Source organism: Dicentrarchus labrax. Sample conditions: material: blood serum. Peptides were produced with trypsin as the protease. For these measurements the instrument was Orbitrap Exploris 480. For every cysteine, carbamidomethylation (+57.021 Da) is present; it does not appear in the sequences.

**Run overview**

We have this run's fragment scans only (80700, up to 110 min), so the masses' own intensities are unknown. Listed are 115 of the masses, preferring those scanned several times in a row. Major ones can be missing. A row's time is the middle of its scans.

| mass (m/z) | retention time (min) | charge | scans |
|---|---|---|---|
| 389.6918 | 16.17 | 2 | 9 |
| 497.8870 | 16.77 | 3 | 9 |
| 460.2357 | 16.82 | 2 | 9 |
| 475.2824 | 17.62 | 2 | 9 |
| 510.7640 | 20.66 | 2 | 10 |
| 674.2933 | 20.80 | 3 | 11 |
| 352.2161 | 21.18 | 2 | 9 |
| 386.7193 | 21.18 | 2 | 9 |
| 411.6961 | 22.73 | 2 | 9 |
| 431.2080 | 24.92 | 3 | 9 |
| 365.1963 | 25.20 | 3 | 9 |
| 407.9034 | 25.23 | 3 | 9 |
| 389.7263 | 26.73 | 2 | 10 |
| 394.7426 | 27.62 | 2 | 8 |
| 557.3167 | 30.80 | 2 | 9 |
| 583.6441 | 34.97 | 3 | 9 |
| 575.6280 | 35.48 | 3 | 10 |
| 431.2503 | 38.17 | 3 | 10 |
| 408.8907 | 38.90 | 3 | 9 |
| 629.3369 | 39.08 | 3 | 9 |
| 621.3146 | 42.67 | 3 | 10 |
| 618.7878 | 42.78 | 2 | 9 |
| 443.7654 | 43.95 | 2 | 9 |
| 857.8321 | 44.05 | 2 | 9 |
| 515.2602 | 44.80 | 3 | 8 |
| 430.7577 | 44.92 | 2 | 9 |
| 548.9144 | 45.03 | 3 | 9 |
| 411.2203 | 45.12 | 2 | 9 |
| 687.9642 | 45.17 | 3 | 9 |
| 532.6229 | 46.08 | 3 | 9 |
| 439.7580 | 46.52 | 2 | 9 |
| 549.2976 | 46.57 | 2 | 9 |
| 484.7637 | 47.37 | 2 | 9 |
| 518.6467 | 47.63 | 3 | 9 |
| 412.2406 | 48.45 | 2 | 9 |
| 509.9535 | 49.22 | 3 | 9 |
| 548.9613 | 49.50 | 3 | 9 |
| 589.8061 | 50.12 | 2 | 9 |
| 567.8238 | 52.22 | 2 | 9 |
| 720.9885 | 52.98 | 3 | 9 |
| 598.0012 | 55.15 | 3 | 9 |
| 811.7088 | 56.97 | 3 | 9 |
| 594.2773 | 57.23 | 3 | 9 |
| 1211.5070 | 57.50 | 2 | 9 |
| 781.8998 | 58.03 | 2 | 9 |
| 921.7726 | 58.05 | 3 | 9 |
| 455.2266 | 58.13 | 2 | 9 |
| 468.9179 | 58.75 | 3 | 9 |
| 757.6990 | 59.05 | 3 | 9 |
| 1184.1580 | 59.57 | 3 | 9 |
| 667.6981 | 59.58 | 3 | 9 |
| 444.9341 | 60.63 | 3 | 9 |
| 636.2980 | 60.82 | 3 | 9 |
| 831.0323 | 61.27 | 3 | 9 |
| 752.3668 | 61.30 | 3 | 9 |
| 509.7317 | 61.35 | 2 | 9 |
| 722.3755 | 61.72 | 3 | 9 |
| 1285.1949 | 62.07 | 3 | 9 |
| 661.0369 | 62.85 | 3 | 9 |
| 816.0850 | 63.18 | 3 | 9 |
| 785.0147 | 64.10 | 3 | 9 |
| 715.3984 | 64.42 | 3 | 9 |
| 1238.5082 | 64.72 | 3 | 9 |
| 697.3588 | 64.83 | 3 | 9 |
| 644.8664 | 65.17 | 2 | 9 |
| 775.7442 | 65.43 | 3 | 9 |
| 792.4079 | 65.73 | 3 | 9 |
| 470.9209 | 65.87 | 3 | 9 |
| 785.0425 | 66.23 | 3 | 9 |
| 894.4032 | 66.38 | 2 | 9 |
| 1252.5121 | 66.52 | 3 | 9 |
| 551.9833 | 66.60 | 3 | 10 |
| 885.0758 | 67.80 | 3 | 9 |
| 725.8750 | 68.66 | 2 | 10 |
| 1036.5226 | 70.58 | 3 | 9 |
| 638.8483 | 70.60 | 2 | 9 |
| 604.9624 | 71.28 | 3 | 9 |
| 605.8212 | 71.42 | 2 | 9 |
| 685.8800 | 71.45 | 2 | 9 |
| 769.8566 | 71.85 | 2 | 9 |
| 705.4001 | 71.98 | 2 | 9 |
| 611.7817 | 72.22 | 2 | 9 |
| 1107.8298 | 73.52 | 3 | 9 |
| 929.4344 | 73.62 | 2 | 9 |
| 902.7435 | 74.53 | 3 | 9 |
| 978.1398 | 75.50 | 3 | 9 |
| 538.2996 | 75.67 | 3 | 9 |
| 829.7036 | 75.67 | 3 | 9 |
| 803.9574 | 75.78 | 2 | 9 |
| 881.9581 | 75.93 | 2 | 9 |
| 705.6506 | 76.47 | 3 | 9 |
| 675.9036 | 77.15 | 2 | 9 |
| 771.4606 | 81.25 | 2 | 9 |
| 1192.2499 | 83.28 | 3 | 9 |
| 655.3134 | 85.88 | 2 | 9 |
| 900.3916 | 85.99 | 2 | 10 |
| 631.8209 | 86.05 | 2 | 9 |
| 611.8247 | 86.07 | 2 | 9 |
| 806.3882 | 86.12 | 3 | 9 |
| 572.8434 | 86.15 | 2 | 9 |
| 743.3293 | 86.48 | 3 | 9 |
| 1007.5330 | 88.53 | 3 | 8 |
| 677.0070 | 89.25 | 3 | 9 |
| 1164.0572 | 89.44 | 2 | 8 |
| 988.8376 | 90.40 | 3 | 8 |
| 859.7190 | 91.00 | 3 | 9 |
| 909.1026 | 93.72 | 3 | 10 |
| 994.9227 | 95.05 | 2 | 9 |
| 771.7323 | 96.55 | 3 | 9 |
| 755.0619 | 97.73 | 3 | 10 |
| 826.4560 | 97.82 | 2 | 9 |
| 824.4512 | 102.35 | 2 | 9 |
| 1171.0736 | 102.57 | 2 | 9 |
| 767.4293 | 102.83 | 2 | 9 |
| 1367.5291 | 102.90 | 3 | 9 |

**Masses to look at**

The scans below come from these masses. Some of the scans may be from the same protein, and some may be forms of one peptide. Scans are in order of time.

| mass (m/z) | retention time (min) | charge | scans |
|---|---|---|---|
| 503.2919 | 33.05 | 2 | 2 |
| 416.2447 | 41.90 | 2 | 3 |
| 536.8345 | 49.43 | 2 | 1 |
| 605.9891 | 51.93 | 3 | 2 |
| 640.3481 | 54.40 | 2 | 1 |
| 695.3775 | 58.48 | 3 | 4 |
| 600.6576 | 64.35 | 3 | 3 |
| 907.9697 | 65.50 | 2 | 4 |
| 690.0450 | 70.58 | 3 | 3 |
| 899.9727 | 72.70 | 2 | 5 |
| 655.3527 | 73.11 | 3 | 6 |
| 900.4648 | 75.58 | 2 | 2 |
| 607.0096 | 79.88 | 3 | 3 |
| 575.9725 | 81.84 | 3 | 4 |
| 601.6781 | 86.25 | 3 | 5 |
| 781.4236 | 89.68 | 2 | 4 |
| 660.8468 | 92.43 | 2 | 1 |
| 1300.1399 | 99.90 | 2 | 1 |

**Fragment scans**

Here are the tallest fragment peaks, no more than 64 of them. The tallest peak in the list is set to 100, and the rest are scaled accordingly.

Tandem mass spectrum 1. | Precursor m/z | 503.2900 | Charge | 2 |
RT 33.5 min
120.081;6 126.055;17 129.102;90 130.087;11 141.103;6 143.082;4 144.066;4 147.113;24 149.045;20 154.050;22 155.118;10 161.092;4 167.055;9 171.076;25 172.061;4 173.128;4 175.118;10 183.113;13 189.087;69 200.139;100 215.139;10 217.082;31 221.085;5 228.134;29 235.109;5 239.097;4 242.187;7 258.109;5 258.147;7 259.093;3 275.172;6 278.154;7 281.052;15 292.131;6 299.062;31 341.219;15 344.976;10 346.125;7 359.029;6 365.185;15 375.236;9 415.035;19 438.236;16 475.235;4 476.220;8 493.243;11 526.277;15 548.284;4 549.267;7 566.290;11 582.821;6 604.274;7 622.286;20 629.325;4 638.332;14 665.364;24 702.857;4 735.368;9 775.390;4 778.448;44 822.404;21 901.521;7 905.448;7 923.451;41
Plausible peptides:
* NIIVQYQK (0.99)
Source protein: Vitellogenin domain-containing protein (apobb.1, A0A8C4GX89)
What each peak is: y1-H2O = 129.102 | y1-NH3 = 130.087 | y1 = 147.113 | a2 = 200.139 | b2 = 228.134 | y2-NH3 = 258.147 | y2 = 275.172 | b3 = 341.219 | y3 = 438.236 | y4-H2O = 548.284 | y4-NH3 = 549.267 | y4 = 566.290 | y5 = 665.364 | y6 = 778.448
Likely co-fragmented peptide: SEELKTSLEQSMK (3+, m/z 503.92): b2 = 217.082 | y2 = 278.154 | b3 = 346.125 | y3 = 365.185 | y4 = 493.243 | y5 = 622.286 | y6 = 735.368 | b7 = 775.390 | y7 = 822.404 | y8 = 923.451

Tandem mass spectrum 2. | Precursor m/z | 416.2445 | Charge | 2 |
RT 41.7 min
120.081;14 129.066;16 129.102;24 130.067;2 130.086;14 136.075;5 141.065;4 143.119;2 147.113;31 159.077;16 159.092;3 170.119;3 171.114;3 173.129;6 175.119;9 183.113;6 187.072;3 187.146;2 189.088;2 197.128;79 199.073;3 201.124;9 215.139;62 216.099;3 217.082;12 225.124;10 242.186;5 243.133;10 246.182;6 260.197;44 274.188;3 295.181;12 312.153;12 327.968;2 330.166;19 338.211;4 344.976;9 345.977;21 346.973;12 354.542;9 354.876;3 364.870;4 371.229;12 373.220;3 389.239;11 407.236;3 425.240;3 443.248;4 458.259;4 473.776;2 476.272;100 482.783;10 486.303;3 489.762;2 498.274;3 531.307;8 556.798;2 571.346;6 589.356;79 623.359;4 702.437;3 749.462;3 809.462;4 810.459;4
Plausible peptides:
* EILSELK (0.99)
Source protein: Vitellogenin domain-containing protein (apobb.1, A0A8C4GX89)
What each peak is: y1-H2O = 129.102 | y1-NH3 = 130.086 | y1 = 147.113 | int(LS-CO) = 173.129 | int(LS-H2O) = 183.113 | int(SE-CO) = 189.088 | int(SE-H2O) = 199.073 | int(LS) = 201.124 | a2 = 215.139 | int(SE) = 217.082 | b2-H2O = 225.124 | y2-H2O = 242.186 | b2 = 243.133 | y2 = 260.197 | y5++ = 295.181 | int(LSE-H2O) = 312.153 | int(LSE) = 330.166 | b3-H2O = 338.211 | y3-H2O = 371.229 | y3 = 389.239 | prec-H2O++ = 407.236 | b4-H2O = 425.240 | b4 = 443.248 | y4-H2O = 458.259 | y4 = 476.272 | y5-H2O = 571.346 | y5 = 589.356 | y6 = 702.437

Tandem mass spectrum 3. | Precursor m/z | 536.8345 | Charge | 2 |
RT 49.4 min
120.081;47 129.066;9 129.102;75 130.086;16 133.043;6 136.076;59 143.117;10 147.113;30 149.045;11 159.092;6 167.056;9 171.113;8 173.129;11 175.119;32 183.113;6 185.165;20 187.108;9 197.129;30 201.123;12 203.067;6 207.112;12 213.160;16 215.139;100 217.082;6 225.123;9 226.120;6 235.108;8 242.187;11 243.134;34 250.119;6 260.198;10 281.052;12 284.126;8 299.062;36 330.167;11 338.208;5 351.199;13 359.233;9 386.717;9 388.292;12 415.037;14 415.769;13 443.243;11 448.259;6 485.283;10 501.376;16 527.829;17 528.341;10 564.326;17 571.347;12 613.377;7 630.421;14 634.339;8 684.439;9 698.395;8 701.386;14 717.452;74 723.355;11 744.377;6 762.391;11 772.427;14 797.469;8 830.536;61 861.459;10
Relative to scan 2, this peptide measures about 241.18 Da heavier. Recurring here: that scan's b2, y1 and y2. Shifted by that mass, divided by the ion's charge: that scan's y3 to 630.421 (y5 here), y4 to 717.452 (y6 here), y5 to 830.536 (y7 here), y5++ to 415.769 (y7++ here).
Plausible peptides:
* EILSELKLK (0.99)
Source protein: Vitellogenin domain-containing protein (apobb.1, A0A8C4GX89)
What each peak is: y1-H2O = 129.102 | y1-NH3 = 130.086 | y1 = 147.113 | a2 = 215.139 | b2-H2O = 225.123 | y2-H2O = 242.187 | b2 = 243.134 | y2 = 260.198 | int(LSE) = 330.167 | b3-H2O = 338.208 | y6++ = 359.233 | y3 = 388.292 | y7++ = 415.769 | y4 = 501.376 | prec-H2O++ = 527.829 | y5 = 630.421 | y6 = 717.452 | y7 = 830.536

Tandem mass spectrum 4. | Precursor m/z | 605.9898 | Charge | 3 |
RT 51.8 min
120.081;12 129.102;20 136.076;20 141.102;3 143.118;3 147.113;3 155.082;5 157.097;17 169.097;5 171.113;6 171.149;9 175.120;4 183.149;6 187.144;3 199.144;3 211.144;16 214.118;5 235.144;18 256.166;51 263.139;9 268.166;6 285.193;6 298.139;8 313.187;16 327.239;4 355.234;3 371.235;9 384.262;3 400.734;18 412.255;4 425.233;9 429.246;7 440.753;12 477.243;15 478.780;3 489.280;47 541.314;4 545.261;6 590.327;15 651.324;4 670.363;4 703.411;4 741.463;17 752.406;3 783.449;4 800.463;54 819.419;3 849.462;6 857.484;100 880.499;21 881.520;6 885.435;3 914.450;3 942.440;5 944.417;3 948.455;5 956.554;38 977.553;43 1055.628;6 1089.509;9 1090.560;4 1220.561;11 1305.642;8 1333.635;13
Plausible peptides:
* LPGSEEM[Oxidation]TTLPEVLKR (0.90)
Source protein: Vitellogenin domain-containing protein (apobb.1, A0A8C4GX89)
What each peak is: y1 = 175.120 | a2 = 183.149 | b2 = 211.144 | b3 = 268.166 | y6++ = 371.235 | y6 = 741.463
Likely co-fragmented peptide: GVVVGPILSQSR (2+, m/z 606.36): b2 = 157.097 | b3 = 256.166 | b4 = 355.234 | b5 = 412.255 | y4 = 477.243 | y5 = 590.327 | y6 = 703.411 | y7 = 800.463 | y8 = 857.484 | y9 = 956.554 | y10 = 1055.628

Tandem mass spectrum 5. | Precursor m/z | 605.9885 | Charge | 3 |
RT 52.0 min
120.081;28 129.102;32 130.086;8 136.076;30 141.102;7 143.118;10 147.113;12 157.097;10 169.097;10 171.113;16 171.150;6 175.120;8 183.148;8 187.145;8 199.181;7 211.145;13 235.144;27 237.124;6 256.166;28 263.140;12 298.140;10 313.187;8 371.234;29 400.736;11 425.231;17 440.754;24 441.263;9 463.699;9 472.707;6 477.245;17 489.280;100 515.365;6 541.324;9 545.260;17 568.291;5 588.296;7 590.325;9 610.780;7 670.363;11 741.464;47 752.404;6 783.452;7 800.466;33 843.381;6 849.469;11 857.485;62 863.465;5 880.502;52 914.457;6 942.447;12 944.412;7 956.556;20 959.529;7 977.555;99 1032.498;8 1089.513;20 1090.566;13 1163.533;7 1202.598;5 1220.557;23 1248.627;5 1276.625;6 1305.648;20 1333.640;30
The same precursor as scan 4 and at about the same time. Shared peaks include that scan's b2, y1, y6 and y6++.
Plausible peptides:
* LPGSEEM[Oxidation]TTLPEVLKR (0.90)
Source protein: Vitellogenin domain-containing protein (apobb.1, A0A8C4GX89)
What each peak is: y1 = 175.120 | a2 = 183.148 | b2 = 211.145 | y6++ = 371.234 | y4 = 515.365 | y6 = 741.464 | b9-H2O = 944.412
Likely co-fragmented peptide: GVVVGPILSQSR (2+, m/z 606.36): b2 = 157.097 | b3 = 256.166 | y4 = 477.245 | y5 = 590.325 | y7 = 800.466 | y8 = 857.485 | y9 = 956.556

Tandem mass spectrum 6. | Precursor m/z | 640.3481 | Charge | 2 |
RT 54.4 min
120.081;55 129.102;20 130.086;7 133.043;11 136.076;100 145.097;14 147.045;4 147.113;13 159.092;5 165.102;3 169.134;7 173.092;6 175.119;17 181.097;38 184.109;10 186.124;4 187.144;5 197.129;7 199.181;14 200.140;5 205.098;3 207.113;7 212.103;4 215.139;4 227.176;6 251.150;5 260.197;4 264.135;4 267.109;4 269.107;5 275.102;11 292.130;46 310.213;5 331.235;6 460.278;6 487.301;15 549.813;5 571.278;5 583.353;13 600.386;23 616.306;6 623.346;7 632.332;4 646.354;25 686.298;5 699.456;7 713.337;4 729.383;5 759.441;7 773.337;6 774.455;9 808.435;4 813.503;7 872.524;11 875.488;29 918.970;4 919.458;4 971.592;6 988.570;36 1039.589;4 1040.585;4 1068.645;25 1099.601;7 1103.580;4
Plausible peptides:
* YQITSNIEALK (0.99)
Source protein: Vitellogenin domain-containing protein (apobb.1, A0A8C4GX89)
What each peak is: y1-H2O = 129.102 | y1-NH3 = 130.086 | Y immonium = 136.076 | y1 = 147.113 | y2 = 260.197 | a2 = 264.135 | b2-NH3 = 275.102 | b2 = 292.130 | y3 = 331.235 | y4 = 460.278 | y10-H2O++ = 549.813 | y8 = 875.488 | y9 = 988.570 | y10-NH3 = 1099.601
Likely co-fragmented peptide: NPPVLIPSSVTR (2+, m/z 640.37): y1 = 175.119 | b2 = 212.103 | y6 = 646.354 | y7 = 759.441 | y8 = 872.524 | y9 = 971.592 | y10 = 1068.645

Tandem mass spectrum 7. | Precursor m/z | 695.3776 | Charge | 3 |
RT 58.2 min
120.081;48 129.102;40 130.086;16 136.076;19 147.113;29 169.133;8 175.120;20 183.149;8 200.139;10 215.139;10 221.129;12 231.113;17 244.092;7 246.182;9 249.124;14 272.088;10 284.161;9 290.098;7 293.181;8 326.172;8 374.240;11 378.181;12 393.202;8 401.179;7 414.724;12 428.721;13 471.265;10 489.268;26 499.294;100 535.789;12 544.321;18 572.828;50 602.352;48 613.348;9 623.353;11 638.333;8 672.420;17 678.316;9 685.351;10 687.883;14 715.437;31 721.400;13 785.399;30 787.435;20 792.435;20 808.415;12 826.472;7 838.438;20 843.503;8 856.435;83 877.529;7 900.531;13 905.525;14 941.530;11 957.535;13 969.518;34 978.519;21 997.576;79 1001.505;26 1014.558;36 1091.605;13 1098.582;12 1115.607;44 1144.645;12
Plausible peptides:
* LRM[Oxidation]PVGDAITGNQILDQVK (0.99)
Source protein: Vitellogenin domain-containing protein (apobb.1, A0A8C4GX89)
What each peak is: y1-H2O = 129.102 | y1-NH3 = 130.086 | y1 = 147.113 | int(IT) = 215.139 | int(DQ) = 244.092 | y2 = 246.182 | y3 = 374.240 | b7++ = 393.202 | int(TGNQ) = 401.179 | b8++ = 428.721 | y4 = 489.268 | b10++ = 535.789 | y5 = 602.352 | b5 = 613.348 | b13++ = 685.351 | y6 = 715.437 | b7-CH4SO = 721.400 | b7 = 785.399 | b8-CH4SO = 792.435 | y7-NH3 = 826.472 | b8 = 856.435 | b9-CH4SO = 905.525 | a9 = 941.530 | y8 = 957.535 | b9 = 969.518 | y9 = 1014.558 | y10-NH3 = 1098.582 | y10 = 1115.607

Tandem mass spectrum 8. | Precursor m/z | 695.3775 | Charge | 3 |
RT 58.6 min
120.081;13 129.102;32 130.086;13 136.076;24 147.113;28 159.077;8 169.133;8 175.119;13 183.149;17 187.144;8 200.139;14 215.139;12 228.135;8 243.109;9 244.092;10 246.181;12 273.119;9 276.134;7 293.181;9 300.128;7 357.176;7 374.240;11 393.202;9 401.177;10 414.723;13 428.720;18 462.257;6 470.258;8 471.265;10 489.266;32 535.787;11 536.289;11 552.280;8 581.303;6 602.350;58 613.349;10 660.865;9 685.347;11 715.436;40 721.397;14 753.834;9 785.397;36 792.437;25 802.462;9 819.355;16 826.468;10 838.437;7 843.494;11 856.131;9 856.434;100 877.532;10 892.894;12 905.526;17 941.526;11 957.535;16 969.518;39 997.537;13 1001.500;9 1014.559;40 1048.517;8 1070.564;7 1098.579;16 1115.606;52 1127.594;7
Same precursor as scan 7 and at about the same time. The peaks in common include that scan's y2, y3, y4, y5, y6, y8, y9 and y10.
Plausible peptides:
* LRM[Oxidation]PVGDAITGNQILDQVK (0.99)
Source protein: Vitellogenin domain-containing protein (apobb.1, A0A8C4GX89)
What each peak is: y1-H2O = 129.102 | y1-NH3 = 130.086 | y1 = 147.113 | int(TG) = 159.077 | int(IT-CO) = 187.144 | int(QV-CO) = 200.139 | int(IT) = 215.139 | int(QV) = 228.135 | int(NQ) = 243.109 | int(DQ) = 244.092 | y2 = 246.181 | int(TGN) = 273.119 | int(GNQ) = 300.128 | int(LDQ) = 357.176 | y3 = 374.240 | b7++ = 393.202 | int(TGNQ) = 401.177 | b8++ = 428.720 | int(QILD) = 470.258 | y4 = 489.266 | b10++ = 535.787 | b10++ isotope = 536.289 | y5 = 602.350 | b5 = 613.349 | b13++ = 685.347 | y6 = 715.436 | b7-CH4SO = 721.397 | b7 = 785.397 | b8-CH4SO = 792.437 | y7-NH3 = 826.468 | y7 = 843.494 | b8 = 856.434 | b9-CH4SO = 905.526 | a9 = 941.526 | y8 = 957.535 | b9 = 969.518 | y9-NH3 = 997.537 | y9 = 1014.559 | b10 = 1070.564 | y10-NH3 = 1098.579 | y10 = 1115.606 | b11 = 1127.594

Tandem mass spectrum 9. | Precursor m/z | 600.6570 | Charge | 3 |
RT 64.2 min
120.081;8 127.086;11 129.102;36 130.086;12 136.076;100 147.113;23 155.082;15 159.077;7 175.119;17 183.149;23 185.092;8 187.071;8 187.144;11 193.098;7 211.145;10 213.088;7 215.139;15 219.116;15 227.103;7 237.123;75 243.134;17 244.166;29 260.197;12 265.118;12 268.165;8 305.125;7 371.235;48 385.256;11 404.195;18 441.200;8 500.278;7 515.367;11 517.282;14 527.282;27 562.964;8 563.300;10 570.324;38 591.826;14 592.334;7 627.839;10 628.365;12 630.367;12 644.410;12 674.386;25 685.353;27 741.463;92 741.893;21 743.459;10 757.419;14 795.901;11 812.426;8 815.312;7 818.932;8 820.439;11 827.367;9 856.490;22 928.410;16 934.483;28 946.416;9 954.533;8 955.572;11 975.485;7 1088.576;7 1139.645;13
Compared with scan 5, the neutral mass is about 15.99 Da lighter. Recurring here: that scan's b2, y1, y4, y6 and y6++.
Plausible peptides:
* LPGSEEMTTLPEVLKR (0.90)
Source protein: Vitellogenin domain-containing protein (apobb.1, A0A8C4GX89)
What each peak is: y1 = 175.119 | a2 = 183.149 | b2 = 211.145 | b3 = 268.165 | y6++ = 371.235 | y4 = 515.367 | y15+++ = 562.964 | y15+++ isotope = 563.300 | y5 = 644.410 | y6 = 741.463 | b8-H2O = 827.367 | b9-H2O = 928.410 | b9 = 946.416
Likely co-fragmented peptide: YGPLDDPSVVEKDLPR (3+, m/z 600.64): y3 = 385.256 | y6 = 757.419 | y7 = 856.490 | y10 = 1139.645

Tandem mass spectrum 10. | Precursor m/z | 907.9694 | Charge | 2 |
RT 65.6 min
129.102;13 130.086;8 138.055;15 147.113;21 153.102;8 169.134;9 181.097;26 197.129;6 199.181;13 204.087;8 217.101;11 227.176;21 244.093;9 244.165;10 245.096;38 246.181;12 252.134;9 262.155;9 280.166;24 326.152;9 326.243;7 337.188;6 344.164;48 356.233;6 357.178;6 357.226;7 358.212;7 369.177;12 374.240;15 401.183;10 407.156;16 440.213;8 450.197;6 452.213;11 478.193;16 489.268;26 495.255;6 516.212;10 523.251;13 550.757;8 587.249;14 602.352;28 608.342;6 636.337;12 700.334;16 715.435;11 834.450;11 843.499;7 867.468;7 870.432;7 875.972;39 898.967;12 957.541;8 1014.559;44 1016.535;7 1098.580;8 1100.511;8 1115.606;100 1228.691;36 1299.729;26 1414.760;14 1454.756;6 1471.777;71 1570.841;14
Compared with scan 8, this peptide measures about 269.19 Da lighter. The peaks in common include that scan's y3, y4, y5, y6, y7, y8, y9 and y10. Shifted by that mass: that scan's b5 to 344.164 (b3 here), b7 to 516.212 (b5 here), b8 to 587.249 (b6 here), b9 to 700.334 (b7 here).
Plausible peptides:
* M[Oxidation]PVGDAITGNQILDQVK (0.99)
Source protein: Vitellogenin domain-containing protein (apobb.1, A0A8C4GX89)
What each peak is: y1-H2O = 129.102 | y1-NH3 = 130.086 | y1 = 147.113 | int(PV-CO) = 169.134 | b2-CH4SO = 181.097 | int(PV) = 197.129 | int(IL-CO) = 199.181 | a2 = 217.101 | int(IL) = 227.176 | int(DQ) = 244.093 | b2 = 245.096 | y2 = 246.181 | b3-CH4SO = 280.166 | b3-H2O = 326.152 | b4-CH4SO = 337.188 | b3 = 344.164 | y3-H2O = 356.233 | int(LDQ) = 357.178 | int(PVGD) = 369.177 | y3 = 374.240 | b4 = 401.183 | int(PVGDA) = 440.213 | b5-CH4SO = 452.213 | y4 = 489.268 | b5 = 516.212 | b6-CH4SO = 523.251 | b6 = 587.249 | y5 = 602.352 | b7-CH4SO = 636.337 | b7 = 700.334 | y6 = 715.435 | y16++ = 834.450 | y7 = 843.499 | prec-CH4SO++ = 875.972 | prec-H2O++ = 898.967 | y8 = 957.541 | y9 = 1014.559 | y10-NH3 = 1098.580 | b11 = 1100.511 | y10 = 1115.606 | y11 = 1228.691 | y12 = 1299.729 | y13 = 1414.760 | y14-NH3 = 1454.756 | y14 = 1471.777 | y15 = 1570.841

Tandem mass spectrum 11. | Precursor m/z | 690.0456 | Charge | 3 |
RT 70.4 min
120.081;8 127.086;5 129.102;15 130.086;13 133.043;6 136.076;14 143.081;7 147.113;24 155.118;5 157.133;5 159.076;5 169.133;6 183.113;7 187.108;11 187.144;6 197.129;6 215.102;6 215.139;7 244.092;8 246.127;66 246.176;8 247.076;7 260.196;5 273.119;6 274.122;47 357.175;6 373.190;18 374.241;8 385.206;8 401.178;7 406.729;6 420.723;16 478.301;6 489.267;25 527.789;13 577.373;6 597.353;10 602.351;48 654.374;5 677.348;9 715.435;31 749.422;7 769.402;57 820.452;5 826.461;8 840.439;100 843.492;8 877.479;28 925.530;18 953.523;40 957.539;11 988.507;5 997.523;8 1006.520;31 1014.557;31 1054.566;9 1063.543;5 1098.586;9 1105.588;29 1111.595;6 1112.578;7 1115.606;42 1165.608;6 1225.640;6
Against scan 8, this peptide measures about 16.00 Da lighter. Recurring here: scan 8's y3, y4, y5, y6, y7, y8, y9 and y10. Moved by the same mass, divided by the ion's charge: scan 8's b5 to 597.353, b7 to 769.402, b7++ to 385.206, b8 to 840.439, b8++ to 420.723.
Plausible peptides:
* LRMPVGDAITGNQILDQVK (0.99)
Source protein: Vitellogenin domain-containing protein (apobb.1, A0A8C4GX89)
What each peak is: b2-NH3++ = 127.086 | y1-H2O = 129.102 | y1-NH3 = 130.086 | y1 = 147.113 | int(TG) = 159.076 | int(PV-CO) = 169.133 | int(IT-CO) = 187.144 | int(PV) = 197.129 | int(IT) = 215.139 | int(DQ) = 244.092 | int(TGN) = 273.119 | int(LDQ) = 357.175 | y3 = 374.241 | b7++ = 385.206 | int(TGNQ) = 401.178 | b8++ = 420.723 | y4 = 489.267 | b10++ = 527.789 | b5 = 597.353 | y5 = 602.351 | b6 = 654.374 | b13++ = 677.348 | y6 = 715.435 | b7 = 769.402 | y7-NH3 = 826.461 | b8 = 840.439 | y7 = 843.492 | a9 = 925.530 | b9 = 953.523 | y8 = 957.539 | y9-NH3 = 997.523 | y9 = 1014.557 | b10 = 1054.566 | y10-NH3 = 1098.586 | b11 = 1111.595 | y10 = 1115.606 | b12 = 1225.640
Likely co-fragmented peptide: CLVEGAGDVAFIK (2+, m/z 689.85): y2 = 260.196 | b2 = 274.122 | b3 = 373.190 | y4 = 478.301 | y5 = 577.373 | y7 = 749.422 | y8 = 820.452 | y9 = 877.479 | y10 = 1006.520 | y11 = 1105.588

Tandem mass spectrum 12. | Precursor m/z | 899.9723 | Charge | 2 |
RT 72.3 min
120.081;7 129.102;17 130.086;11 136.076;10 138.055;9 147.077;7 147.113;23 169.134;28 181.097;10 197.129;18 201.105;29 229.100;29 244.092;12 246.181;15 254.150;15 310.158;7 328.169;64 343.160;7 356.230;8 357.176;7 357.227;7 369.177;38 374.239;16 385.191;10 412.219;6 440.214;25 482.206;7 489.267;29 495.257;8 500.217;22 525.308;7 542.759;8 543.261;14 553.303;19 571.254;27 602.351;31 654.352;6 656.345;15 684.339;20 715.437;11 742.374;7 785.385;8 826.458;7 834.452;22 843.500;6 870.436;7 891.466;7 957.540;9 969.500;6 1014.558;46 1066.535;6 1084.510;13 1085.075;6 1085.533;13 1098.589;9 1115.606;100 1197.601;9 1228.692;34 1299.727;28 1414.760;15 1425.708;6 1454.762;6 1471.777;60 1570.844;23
Compared with scan 10, this peptide measures about 15.99 Da lighter. Recurring here: scan 10's y9, y10, y11, y12, y13, y14, y15 and y16++. Shifted by that mass: scan 10's b2 to 229.100, b3 to 328.169, b4 to 385.191, b5 to 500.217, b6 to 571.254.
Plausible peptides:
* MPVGDAITGNQILDQVK (0.99)
Source protein: Vitellogenin domain-containing protein (apobb.1, A0A8C4GX89)
What each peak is: y1-H2O = 129.102 | y1-NH3 = 130.086 | y1 = 147.113 | int(PV-CO) = 169.134 | int(PV) = 197.129 | a2 = 201.105 | b2 = 229.100 | int(DQ) = 244.092 | y2 = 246.181 | int(PVG) = 254.150 | b3-H2O = 310.158 | b3 = 328.169 | int(DQV) = 343.160 | y3-H2O = 356.230 | int(LDQ) = 357.176 | int(PVGD) = 369.177 | y3 = 374.239 | b4 = 385.191 | int(PVGDA) = 440.214 | b5-H2O = 482.206 | y4 = 489.267 | b5 = 500.217 | a6 = 543.261 | b6 = 571.254 | y5 = 602.351 | a7 = 656.345 | b7 = 684.339 | y6 = 715.437 | b8 = 785.385 | y16++ = 834.452 | y7 = 843.500 | prec-NH3++ = 891.466 | y8 = 957.540 | y9 = 1014.558 | b11 = 1084.510 | y10-NH3 = 1098.589 | y10 = 1115.606 | b12 = 1197.601 | y11 = 1228.692 | y12 = 1299.727 | y13 = 1414.760 | b14 = 1425.708 | y14-NH3 = 1454.762 | y14 = 1471.777 | y15 = 1570.844

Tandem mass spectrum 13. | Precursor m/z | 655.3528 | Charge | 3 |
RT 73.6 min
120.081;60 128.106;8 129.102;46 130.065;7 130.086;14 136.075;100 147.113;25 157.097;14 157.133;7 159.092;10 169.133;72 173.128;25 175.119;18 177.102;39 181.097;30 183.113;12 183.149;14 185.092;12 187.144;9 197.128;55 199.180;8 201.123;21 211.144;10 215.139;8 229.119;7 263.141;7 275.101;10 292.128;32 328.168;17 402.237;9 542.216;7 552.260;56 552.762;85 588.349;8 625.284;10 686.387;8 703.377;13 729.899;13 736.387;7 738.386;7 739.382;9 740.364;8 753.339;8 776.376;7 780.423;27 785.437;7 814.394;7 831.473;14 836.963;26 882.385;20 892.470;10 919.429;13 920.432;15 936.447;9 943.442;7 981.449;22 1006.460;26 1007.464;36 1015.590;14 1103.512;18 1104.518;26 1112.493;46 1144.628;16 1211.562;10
Compared with scan 6, the neutral mass is about 684.35 Da heavier. Shared peaks include scan 6's b2. Moved by the same mass: that scan's y1 to 831.473 (y7 here), y3 to 1015.590 (y9 here), y4 to 1144.628 (y10 here).
Plausible peptides:
* YQITSNIEALKDSIVNR (0.99)
Source protein: Vitellogenin domain-containing protein (apobb.1, A0A8C4GX89)
What each peak is: Y immonium = 136.075 | y1 = 175.119 | b2-NH3 = 275.101 | b2 = 292.128 | y5 = 588.349 | y12++ = 686.387 | y6 = 703.377 | y13++ = 729.899 | y14++ = 780.423 | y7 = 831.473 | y15++ = 836.963 | y16-NH3++ = 892.470 | y9 = 1015.590 | y10 = 1144.628

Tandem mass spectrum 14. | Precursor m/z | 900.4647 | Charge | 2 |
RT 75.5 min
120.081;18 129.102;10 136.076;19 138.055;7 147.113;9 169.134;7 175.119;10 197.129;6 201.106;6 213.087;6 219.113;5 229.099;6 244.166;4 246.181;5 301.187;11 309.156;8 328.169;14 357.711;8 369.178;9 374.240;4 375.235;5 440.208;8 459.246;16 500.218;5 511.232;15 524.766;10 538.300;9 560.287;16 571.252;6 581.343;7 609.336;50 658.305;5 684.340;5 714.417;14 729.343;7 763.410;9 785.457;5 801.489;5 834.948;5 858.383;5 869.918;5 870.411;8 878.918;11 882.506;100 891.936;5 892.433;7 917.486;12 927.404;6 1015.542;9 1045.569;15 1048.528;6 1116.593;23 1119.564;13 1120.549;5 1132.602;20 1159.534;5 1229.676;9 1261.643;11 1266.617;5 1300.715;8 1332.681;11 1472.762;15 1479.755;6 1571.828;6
Against scan 12, this peptide measures about 0.98 Da heavier. The peaks in common include that scan's b2, b3, b5, b6, b7, y1, y2 and y3. Shifted by that mass: scan 12's y9 to 1015.542, y10 to 1116.593, y11 to 1229.676, y12 to 1300.715, y14 to 1472.762.
Plausible peptides:
* MPVGDAITGN[Deamidated]QILDQVK (0.55)
* MPVGDAITGNQ[Deamidated]ILDQVK (0.40)
Source protein: Vitellogenin domain-containing protein (apobb.1, A0A8C4GX89)
What each peak is (first sequence): y1-H2O = 129.102 | y1 = 147.113 | a2 = 201.106 | b2 = 229.099 | y2 = 246.181 | b3 = 328.169 | int(PVGD) = 369.178 | y3 = 374.240 | b5 = 500.218 | b6 = 571.252 | b7 = 684.340 | y16++ = 834.948 | y9 = 1015.542 | y10 = 1116.593 | y11 = 1229.676 | y12 = 1300.715 | y14 = 1472.762 | y15 = 1571.828

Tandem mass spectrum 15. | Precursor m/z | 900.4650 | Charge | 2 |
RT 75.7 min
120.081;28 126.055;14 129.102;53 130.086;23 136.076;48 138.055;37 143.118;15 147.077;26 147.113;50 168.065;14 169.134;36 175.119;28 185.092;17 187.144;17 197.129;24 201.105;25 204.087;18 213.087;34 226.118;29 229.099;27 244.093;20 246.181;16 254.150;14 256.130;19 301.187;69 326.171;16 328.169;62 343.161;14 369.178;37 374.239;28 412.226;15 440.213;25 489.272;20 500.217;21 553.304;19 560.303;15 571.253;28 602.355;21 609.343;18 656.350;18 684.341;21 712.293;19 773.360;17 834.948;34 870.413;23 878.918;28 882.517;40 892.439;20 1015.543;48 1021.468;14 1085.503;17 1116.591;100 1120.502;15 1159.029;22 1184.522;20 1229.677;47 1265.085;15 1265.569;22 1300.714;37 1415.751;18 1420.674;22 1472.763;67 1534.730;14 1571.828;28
Compared with scan 12, this peptide measures about 0.99 Da heavier. The peaks in common include that scan's b5, b6, b7, y1, y2, y3, y4 and y5. Shifted by that mass: that scan's b11 to 1085.503, y9 to 1015.543, y10 to 1116.591, y11 to 1229.677, y12 to 1300.714.
Plausible peptides:
* MPVGDAITGN[Deamidated]QILDQVK (0.50)
* MPVGDAITGNQ[Deamidated]ILDQVK (0.45)
Source protein: Vitellogenin domain-containing protein (apobb.1, A0A8C4GX89)
What each peak is (first sequence): y1-H2O = 129.102 | y1-NH3 = 130.086 | y1 = 147.113 | int(PV-CO) = 169.134 | int(PV) = 197.129 | a2 = 201.105 | b2 = 229.099 | int(N[Deamidated]Q) = 244.093 | y2 = 246.181 | int(PVG) = 254.150 | b3 = 328.169 | int(DQV) = 343.161 | int(PVGD) = 369.178 | y3 = 374.239 | int(PVGDA) = 440.213 | y4 = 489.272 | b5 = 500.217 | b6 = 571.253 | y5 = 602.355 | b7 = 684.341 | y16++ = 834.948 | y9 = 1015.543 | b11 = 1085.503 | y10 = 1116.591 | y11 = 1229.677 | y12 = 1300.714 | y13 = 1415.751 | y14 = 1472.763 | y15 = 1571.828

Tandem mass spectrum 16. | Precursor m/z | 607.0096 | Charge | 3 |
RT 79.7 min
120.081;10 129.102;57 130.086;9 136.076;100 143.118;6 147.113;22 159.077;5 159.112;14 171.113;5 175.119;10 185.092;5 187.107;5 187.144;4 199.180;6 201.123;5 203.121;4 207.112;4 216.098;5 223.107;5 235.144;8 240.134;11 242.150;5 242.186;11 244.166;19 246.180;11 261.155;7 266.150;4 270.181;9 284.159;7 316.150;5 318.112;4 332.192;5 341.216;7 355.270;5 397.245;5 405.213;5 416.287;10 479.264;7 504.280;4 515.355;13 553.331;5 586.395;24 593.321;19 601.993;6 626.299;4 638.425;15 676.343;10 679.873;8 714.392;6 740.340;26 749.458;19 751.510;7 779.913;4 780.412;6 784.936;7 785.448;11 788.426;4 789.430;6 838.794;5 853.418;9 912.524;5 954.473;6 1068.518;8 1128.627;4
Plausible peptides:
* LKLPSVINTLNM[Oxidation]FANK (0.99)
Source protein: Vitellogenin domain-containing protein (apobb.1, A0A8C4GX89)
What each peak is: F immonium = 120.081 | y1-H2O = 129.102 | y1-NH3 = 130.086 | y1 = 147.113 | y4++ = 240.134 | b2 = 242.186 | y2 = 261.155 | int(PSV-H2O) = 266.150 | b5++ = 270.181 | int(PSV) = 284.159 | y3 = 332.192 | b3 = 355.270 | int(LPSV) = 397.245 | y4 = 479.264 | y5 = 626.299 | b6 = 638.425 | y6-CH4SO = 676.343 | y6 = 740.340 | b7 = 751.510 | y14-H2O++ = 780.412 | y14++ = 789.430 | y7 = 853.418 | y8 = 954.473 | y9 = 1068.518

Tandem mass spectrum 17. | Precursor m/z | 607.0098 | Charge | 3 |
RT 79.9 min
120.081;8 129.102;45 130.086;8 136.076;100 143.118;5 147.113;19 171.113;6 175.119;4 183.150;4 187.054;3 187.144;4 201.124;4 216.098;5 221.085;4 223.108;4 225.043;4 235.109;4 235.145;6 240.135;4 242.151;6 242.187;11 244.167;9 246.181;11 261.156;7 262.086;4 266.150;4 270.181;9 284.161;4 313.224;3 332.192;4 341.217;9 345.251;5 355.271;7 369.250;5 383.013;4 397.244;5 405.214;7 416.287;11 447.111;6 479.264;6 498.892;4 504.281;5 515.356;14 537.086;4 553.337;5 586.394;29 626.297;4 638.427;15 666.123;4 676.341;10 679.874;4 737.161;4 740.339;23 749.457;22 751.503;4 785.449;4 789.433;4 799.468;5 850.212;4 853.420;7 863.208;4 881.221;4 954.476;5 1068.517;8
Same precursor as scan 16 and at about the same time. Recurring here: that scan's y4, y4++, y5, y6, y7, y8, y9 and y14++.
Plausible peptides:
* LKLPSVINTLNM[Oxidation]FANK (0.99)
Source protein: Vitellogenin domain-containing protein (apobb.1, A0A8C4GX89)
What each peak is: F immonium = 120.081 | y1-H2O = 129.102 | y1-NH3 = 130.086 | y1 = 147.113 | y4++ = 240.135 | b2 = 242.187 | y2 = 261.156 | int(PSV-H2O) = 266.150 | b5++ = 270.181 | int(PSV) = 284.161 | y3 = 332.192 | b3 = 355.271 | int(LPSV) = 397.244 | y4 = 479.264 | y5 = 626.297 | b6 = 638.427 | y6-CH4SO = 676.341 | y6 = 740.339 | b7 = 751.503 | y14++ = 789.433 | y7 = 853.420 | y8 = 954.476 | y9 = 1068.517

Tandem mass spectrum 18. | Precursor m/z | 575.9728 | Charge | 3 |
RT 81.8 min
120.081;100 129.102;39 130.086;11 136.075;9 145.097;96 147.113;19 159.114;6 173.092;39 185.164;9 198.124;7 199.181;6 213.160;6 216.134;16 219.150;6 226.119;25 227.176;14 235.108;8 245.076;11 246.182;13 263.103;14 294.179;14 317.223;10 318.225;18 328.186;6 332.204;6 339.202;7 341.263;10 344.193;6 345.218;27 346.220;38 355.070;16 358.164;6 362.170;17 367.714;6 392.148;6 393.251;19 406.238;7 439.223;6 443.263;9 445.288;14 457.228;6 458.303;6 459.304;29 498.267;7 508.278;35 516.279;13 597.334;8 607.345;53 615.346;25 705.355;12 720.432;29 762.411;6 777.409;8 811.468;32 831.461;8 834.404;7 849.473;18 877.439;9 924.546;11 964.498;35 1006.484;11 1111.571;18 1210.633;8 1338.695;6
Plausible peptides:
* TASKQVFDELVDFVK (0.99)
Source protein: Vitellogenin domain-containing protein (apobb.1, A0A8C4GX89)
What each peak is: F immonium = 120.081 | y1-H2O = 129.102 | y1-NH3 = 130.086 | a2 = 145.097 | y1 = 147.113 | b2 = 173.092 | int(LV-CO) = 185.164 | int(SK-H2O) = 198.124 | int(LV) = 213.160 | int(SK) = 216.134 | int(FD-CO) = 235.108 | int(DE) = 245.076 | y2 = 246.182 | int(FD) = 263.103 | int(LVD) = 328.186 | int(SKQ) = 344.193 | int(DEL) = 358.164 | int(VFD) = 362.170 | int(FDE) = 392.148 | y3 = 393.251 | b8++ = 439.223 | int(SKQV) = 443.263 | int(DELV) = 457.228 | b5-H2O = 498.267 | y4 = 508.278 | b5 = 516.279 | b6-H2O = 597.334 | y5 = 607.345 | b6 = 615.346 | y6 = 720.432 | b7 = 762.411 | y13++ = 777.409 | y7-H2O = 831.461 | y7 = 849.473 | b8 = 877.439 | y8 = 964.498 | b9 = 1006.484 | y9 = 1111.571 | y10 = 1210.633 | y11 = 1338.695

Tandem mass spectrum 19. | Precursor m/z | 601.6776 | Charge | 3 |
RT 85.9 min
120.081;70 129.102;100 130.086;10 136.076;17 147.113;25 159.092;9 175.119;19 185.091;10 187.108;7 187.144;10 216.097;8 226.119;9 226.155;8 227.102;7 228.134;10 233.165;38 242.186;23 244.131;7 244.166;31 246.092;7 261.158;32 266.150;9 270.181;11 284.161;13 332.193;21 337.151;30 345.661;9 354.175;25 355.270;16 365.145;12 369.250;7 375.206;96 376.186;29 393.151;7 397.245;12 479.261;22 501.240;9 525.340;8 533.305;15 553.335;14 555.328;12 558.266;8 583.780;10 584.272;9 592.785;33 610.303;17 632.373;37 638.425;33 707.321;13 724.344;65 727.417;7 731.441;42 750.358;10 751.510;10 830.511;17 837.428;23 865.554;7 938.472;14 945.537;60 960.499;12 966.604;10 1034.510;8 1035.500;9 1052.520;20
Relative to scan 16, the neutral mass is about 16.00 Da lighter. The peaks in common include that scan's b3, b5++, b6, b7, y1, y2, y3 and y4. Shifted by that mass: scan 16's y5 to 610.303, y6 to 724.344, y7 to 837.428, y8 to 938.472, y9 to 1052.520.
Plausible peptides:
* LKLPSVINTLNMFANK (0.99)
Source protein: Vitellogenin domain-containing protein (apobb.1, A0A8C4GX89)
What each peak is: F immonium = 120.081 | y1-H2O = 129.102 | y1-NH3 = 130.086 | y1 = 147.113 | b2 = 242.186 | y2-NH3 = 244.131 | y2 = 261.158 | int(PSV-H2O) = 266.150 | b5++ = 270.181 | int(PSV) = 284.161 | y3 = 332.193 | b3 = 355.270 | int(LPSV) = 397.245 | y4 = 479.261 | y5 = 610.303 | b6 = 638.425 | y6-NH3 = 707.321 | y6 = 724.344 | b13-H2O++ = 727.417 | b7 = 751.510 | y7 = 837.428 | b8 = 865.554 | y8 = 938.472 | b9 = 966.604 | y9-H2O = 1034.510 | y9-NH3 = 1035.500 | y9 = 1052.520

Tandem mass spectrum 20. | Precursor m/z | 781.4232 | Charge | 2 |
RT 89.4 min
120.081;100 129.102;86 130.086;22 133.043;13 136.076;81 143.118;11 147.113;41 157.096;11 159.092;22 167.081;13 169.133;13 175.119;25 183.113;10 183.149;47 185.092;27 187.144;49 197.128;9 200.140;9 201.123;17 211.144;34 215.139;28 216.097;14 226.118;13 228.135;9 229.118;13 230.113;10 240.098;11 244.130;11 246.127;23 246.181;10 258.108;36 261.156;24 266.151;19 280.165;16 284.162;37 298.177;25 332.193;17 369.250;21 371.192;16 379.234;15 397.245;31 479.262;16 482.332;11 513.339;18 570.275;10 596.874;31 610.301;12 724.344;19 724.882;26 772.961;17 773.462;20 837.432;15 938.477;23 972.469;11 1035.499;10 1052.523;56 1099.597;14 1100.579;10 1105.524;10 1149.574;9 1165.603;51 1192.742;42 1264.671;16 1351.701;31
Relative to scan 19, the neutral mass is about 241.18 Da lighter. Shared peaks include scan 19's y2, y3, y4, y5, y6, y7, y8 and y9. Shifted by that mass: that scan's b6 to 397.245 (b4 here).
Plausible peptides:
* LPSVINTLNMFANK (0.99)
Source protein: Vitellogenin domain-containing protein (apobb.1, A0A8C4GX89)
What each peak is: F immonium = 120.081 | y1-H2O = 129.102 | y1-NH3 = 130.086 | y1 = 147.113 | int(PS-CO) = 157.096 | int(PS-H2O) = 167.081 | a2 = 183.149 | int(PS) = 185.092 | int(TL-CO) = 187.144 | int(TL-H2O) = 197.128 | int(IN-CO) = 200.140 | b2 = 211.144 | int(TL) = 215.139 | int(NT) = 216.097 | int(IN) = 228.135 | y2-NH3 = 244.130 | y2 = 261.156 | int(PSV-H2O) = 266.151 | b3-H2O = 280.165 | int(PSV) = 284.162 | b3 = 298.177 | y3 = 332.193 | a4 = 369.250 | b4-H2O = 379.234 | b4 = 397.245 | y4 = 479.262 | y5 = 610.301 | y6 = 724.344 | y13++ = 724.882 | y7 = 837.432 | y8 = 938.477 | y9-NH3 = 1035.499 | y9 = 1052.523 | y10 = 1165.603 | y11 = 1264.671 | y12 = 1351.701

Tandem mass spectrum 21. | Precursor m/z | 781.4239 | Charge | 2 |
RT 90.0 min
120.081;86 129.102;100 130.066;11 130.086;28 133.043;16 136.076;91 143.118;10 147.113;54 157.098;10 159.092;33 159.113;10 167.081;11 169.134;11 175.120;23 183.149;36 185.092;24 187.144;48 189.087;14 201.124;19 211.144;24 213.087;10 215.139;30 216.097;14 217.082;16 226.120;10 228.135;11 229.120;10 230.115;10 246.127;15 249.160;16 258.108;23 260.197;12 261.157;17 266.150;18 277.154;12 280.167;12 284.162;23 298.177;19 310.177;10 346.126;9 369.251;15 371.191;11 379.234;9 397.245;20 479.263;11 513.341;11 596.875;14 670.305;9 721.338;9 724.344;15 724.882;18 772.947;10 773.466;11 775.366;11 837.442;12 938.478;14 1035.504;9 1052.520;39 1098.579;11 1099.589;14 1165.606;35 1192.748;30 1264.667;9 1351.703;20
The same precursor as scan 20. The peaks in common include that scan's y4, y6, y8, y9, y10, y11, y12 and y13++.
Plausible peptides:
* LPSVINTLNMFANK (0.99)
Source protein: Vitellogenin domain-containing protein (apobb.1, A0A8C4GX89)
What each peak is: F immonium = 120.081 | y1-H2O = 129.102 | y1-NH3 = 130.086 | y1 = 147.113 | a2 = 183.149 | b2 = 211.144 | y2 = 261.157 | int(PSV-H2O) = 266.150 | b3-H2O = 280.167 | int(PSV) = 284.162 | b3 = 298.177 | a4 = 369.251 | b4-H2O = 379.234 | b4 = 397.245 | y4 = 479.263 | y6 = 724.344 | y13++ = 724.882 | y8 = 938.478 | y9 = 1052.520 | y10 = 1165.606 | y11 = 1264.667 | y12 = 1351.703

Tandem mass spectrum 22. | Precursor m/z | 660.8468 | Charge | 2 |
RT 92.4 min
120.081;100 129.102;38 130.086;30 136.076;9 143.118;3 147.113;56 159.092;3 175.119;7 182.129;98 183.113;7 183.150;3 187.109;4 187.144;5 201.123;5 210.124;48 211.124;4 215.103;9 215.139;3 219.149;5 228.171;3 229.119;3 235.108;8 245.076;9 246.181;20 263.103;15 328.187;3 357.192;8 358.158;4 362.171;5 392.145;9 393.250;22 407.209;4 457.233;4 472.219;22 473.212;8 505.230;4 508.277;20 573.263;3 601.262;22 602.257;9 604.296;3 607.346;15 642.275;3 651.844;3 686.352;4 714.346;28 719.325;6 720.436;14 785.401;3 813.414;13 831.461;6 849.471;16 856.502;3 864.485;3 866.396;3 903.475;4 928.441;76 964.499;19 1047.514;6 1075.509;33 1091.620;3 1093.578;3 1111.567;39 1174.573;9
Plausible peptides: none found

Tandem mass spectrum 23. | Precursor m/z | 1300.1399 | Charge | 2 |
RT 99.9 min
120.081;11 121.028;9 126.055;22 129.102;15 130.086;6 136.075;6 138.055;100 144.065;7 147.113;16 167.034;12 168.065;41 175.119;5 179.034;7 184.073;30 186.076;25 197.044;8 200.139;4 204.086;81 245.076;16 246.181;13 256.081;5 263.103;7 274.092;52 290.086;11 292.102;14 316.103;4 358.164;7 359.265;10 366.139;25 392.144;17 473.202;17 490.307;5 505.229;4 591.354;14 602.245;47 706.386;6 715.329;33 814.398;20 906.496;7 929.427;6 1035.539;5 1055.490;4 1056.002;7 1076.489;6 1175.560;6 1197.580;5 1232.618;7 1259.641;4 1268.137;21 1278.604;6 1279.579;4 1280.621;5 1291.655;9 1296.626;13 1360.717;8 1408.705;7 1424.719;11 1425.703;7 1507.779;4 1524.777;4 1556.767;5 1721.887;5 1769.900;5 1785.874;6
Plausible peptides:
* [Gln->pyro-Glu]-QVFDELVDFVKNM[Oxidation]ESLDTMLVK (0.99)
Source protein: Vitellogenin domain-containing protein (apobb.1, A0A8C4GX89)
What each peak is: F immonium = 120.081 | y1-H2O = 129.102 | y1-NH3 = 130.086 | y1 = 147.113 | y2 = 246.181 | y3 = 359.265 | int(FDE) = 392.144 | b4 = 473.202 | y4 = 490.307 | int(FDEL) = 505.229 | y5 = 591.354 | b5 = 602.245 | y6 = 706.386 | b6 = 715.329 | b7 = 814.398 | y8 = 906.496 | b8 = 929.427 | y9 = 1035.539 | b18++ = 1055.490 | b9 = 1076.489 | b10 = 1175.560 | y11-CH4SO = 1232.618 | prec-CH4SO++ = 1268.137 | y11-H2O = 1278.604 | y11-NH3 = 1279.579 | y11 = 1296.626 | y12-CH4SO = 1360.717 | y12 = 1424.719 | y15-CH4SO = 1721.887 | y15 = 1785.874

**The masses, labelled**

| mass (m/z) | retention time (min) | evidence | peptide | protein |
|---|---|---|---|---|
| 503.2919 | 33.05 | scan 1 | NIIVQYQK | apobb.1 |
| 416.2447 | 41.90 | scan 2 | EILSELK | apobb.1 |
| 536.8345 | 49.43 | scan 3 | EILSELKLK | apobb.1 |
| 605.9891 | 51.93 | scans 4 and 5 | LPGSEEM[Oxidation]TTLPEVLKR | apobb.1 |
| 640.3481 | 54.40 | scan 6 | YQITSNIEALK | apobb.1 |
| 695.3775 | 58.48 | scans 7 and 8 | LRM[Oxidation]PVGDAITGNQILDQVK | apobb.1 |
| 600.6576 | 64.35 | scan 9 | LPGSEEMTTLPEVLKR | apobb.1 |
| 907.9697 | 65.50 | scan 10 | M[Oxidation]PVGDAITGNQILDQVK | apobb.1 |
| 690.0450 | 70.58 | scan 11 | LRMPVGDAITGNQILDQVK | apobb.1 |
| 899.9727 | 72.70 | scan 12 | MPVGDAITGNQILDQVK | apobb.1 |
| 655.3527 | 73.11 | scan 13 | YQITSNIEALKDSIVNR | apobb.1 |
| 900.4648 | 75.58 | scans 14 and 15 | MPVGDAITGN[Deamidated]QILDQVK (site uncertain) | apobb.1 |
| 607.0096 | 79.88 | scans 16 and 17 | LKLPSVINTLNM[Oxidation]FANK | apobb.1 |
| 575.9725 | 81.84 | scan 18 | TASKQVFDELVDFVK | apobb.1 |
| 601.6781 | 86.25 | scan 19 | LKLPSVINTLNMFANK | apobb.1 |
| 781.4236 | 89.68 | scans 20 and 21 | LPSVINTLNMFANK | apobb.1 |
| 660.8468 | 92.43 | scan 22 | not assigned | - |
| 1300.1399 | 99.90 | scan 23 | [Gln->pyro-Glu]-QVFDELVDFVKNM[Oxidation]ESLDTMLVK | apobb.1 |

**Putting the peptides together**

- Scans 1, 2, 3, 4, 5, 6, 7, 8, 9, 10, 11, 12, 13, 14, 15, 16, 17, 18, 19, 20, 21 and 23: 12 peptides of Vitellogenin domain-containing protein (apobb.1, A0A8C4GX89). These scans cover residues 3511-3550, 3574-3581, 3601-3616 and 3652-3696 of its 3807 residues.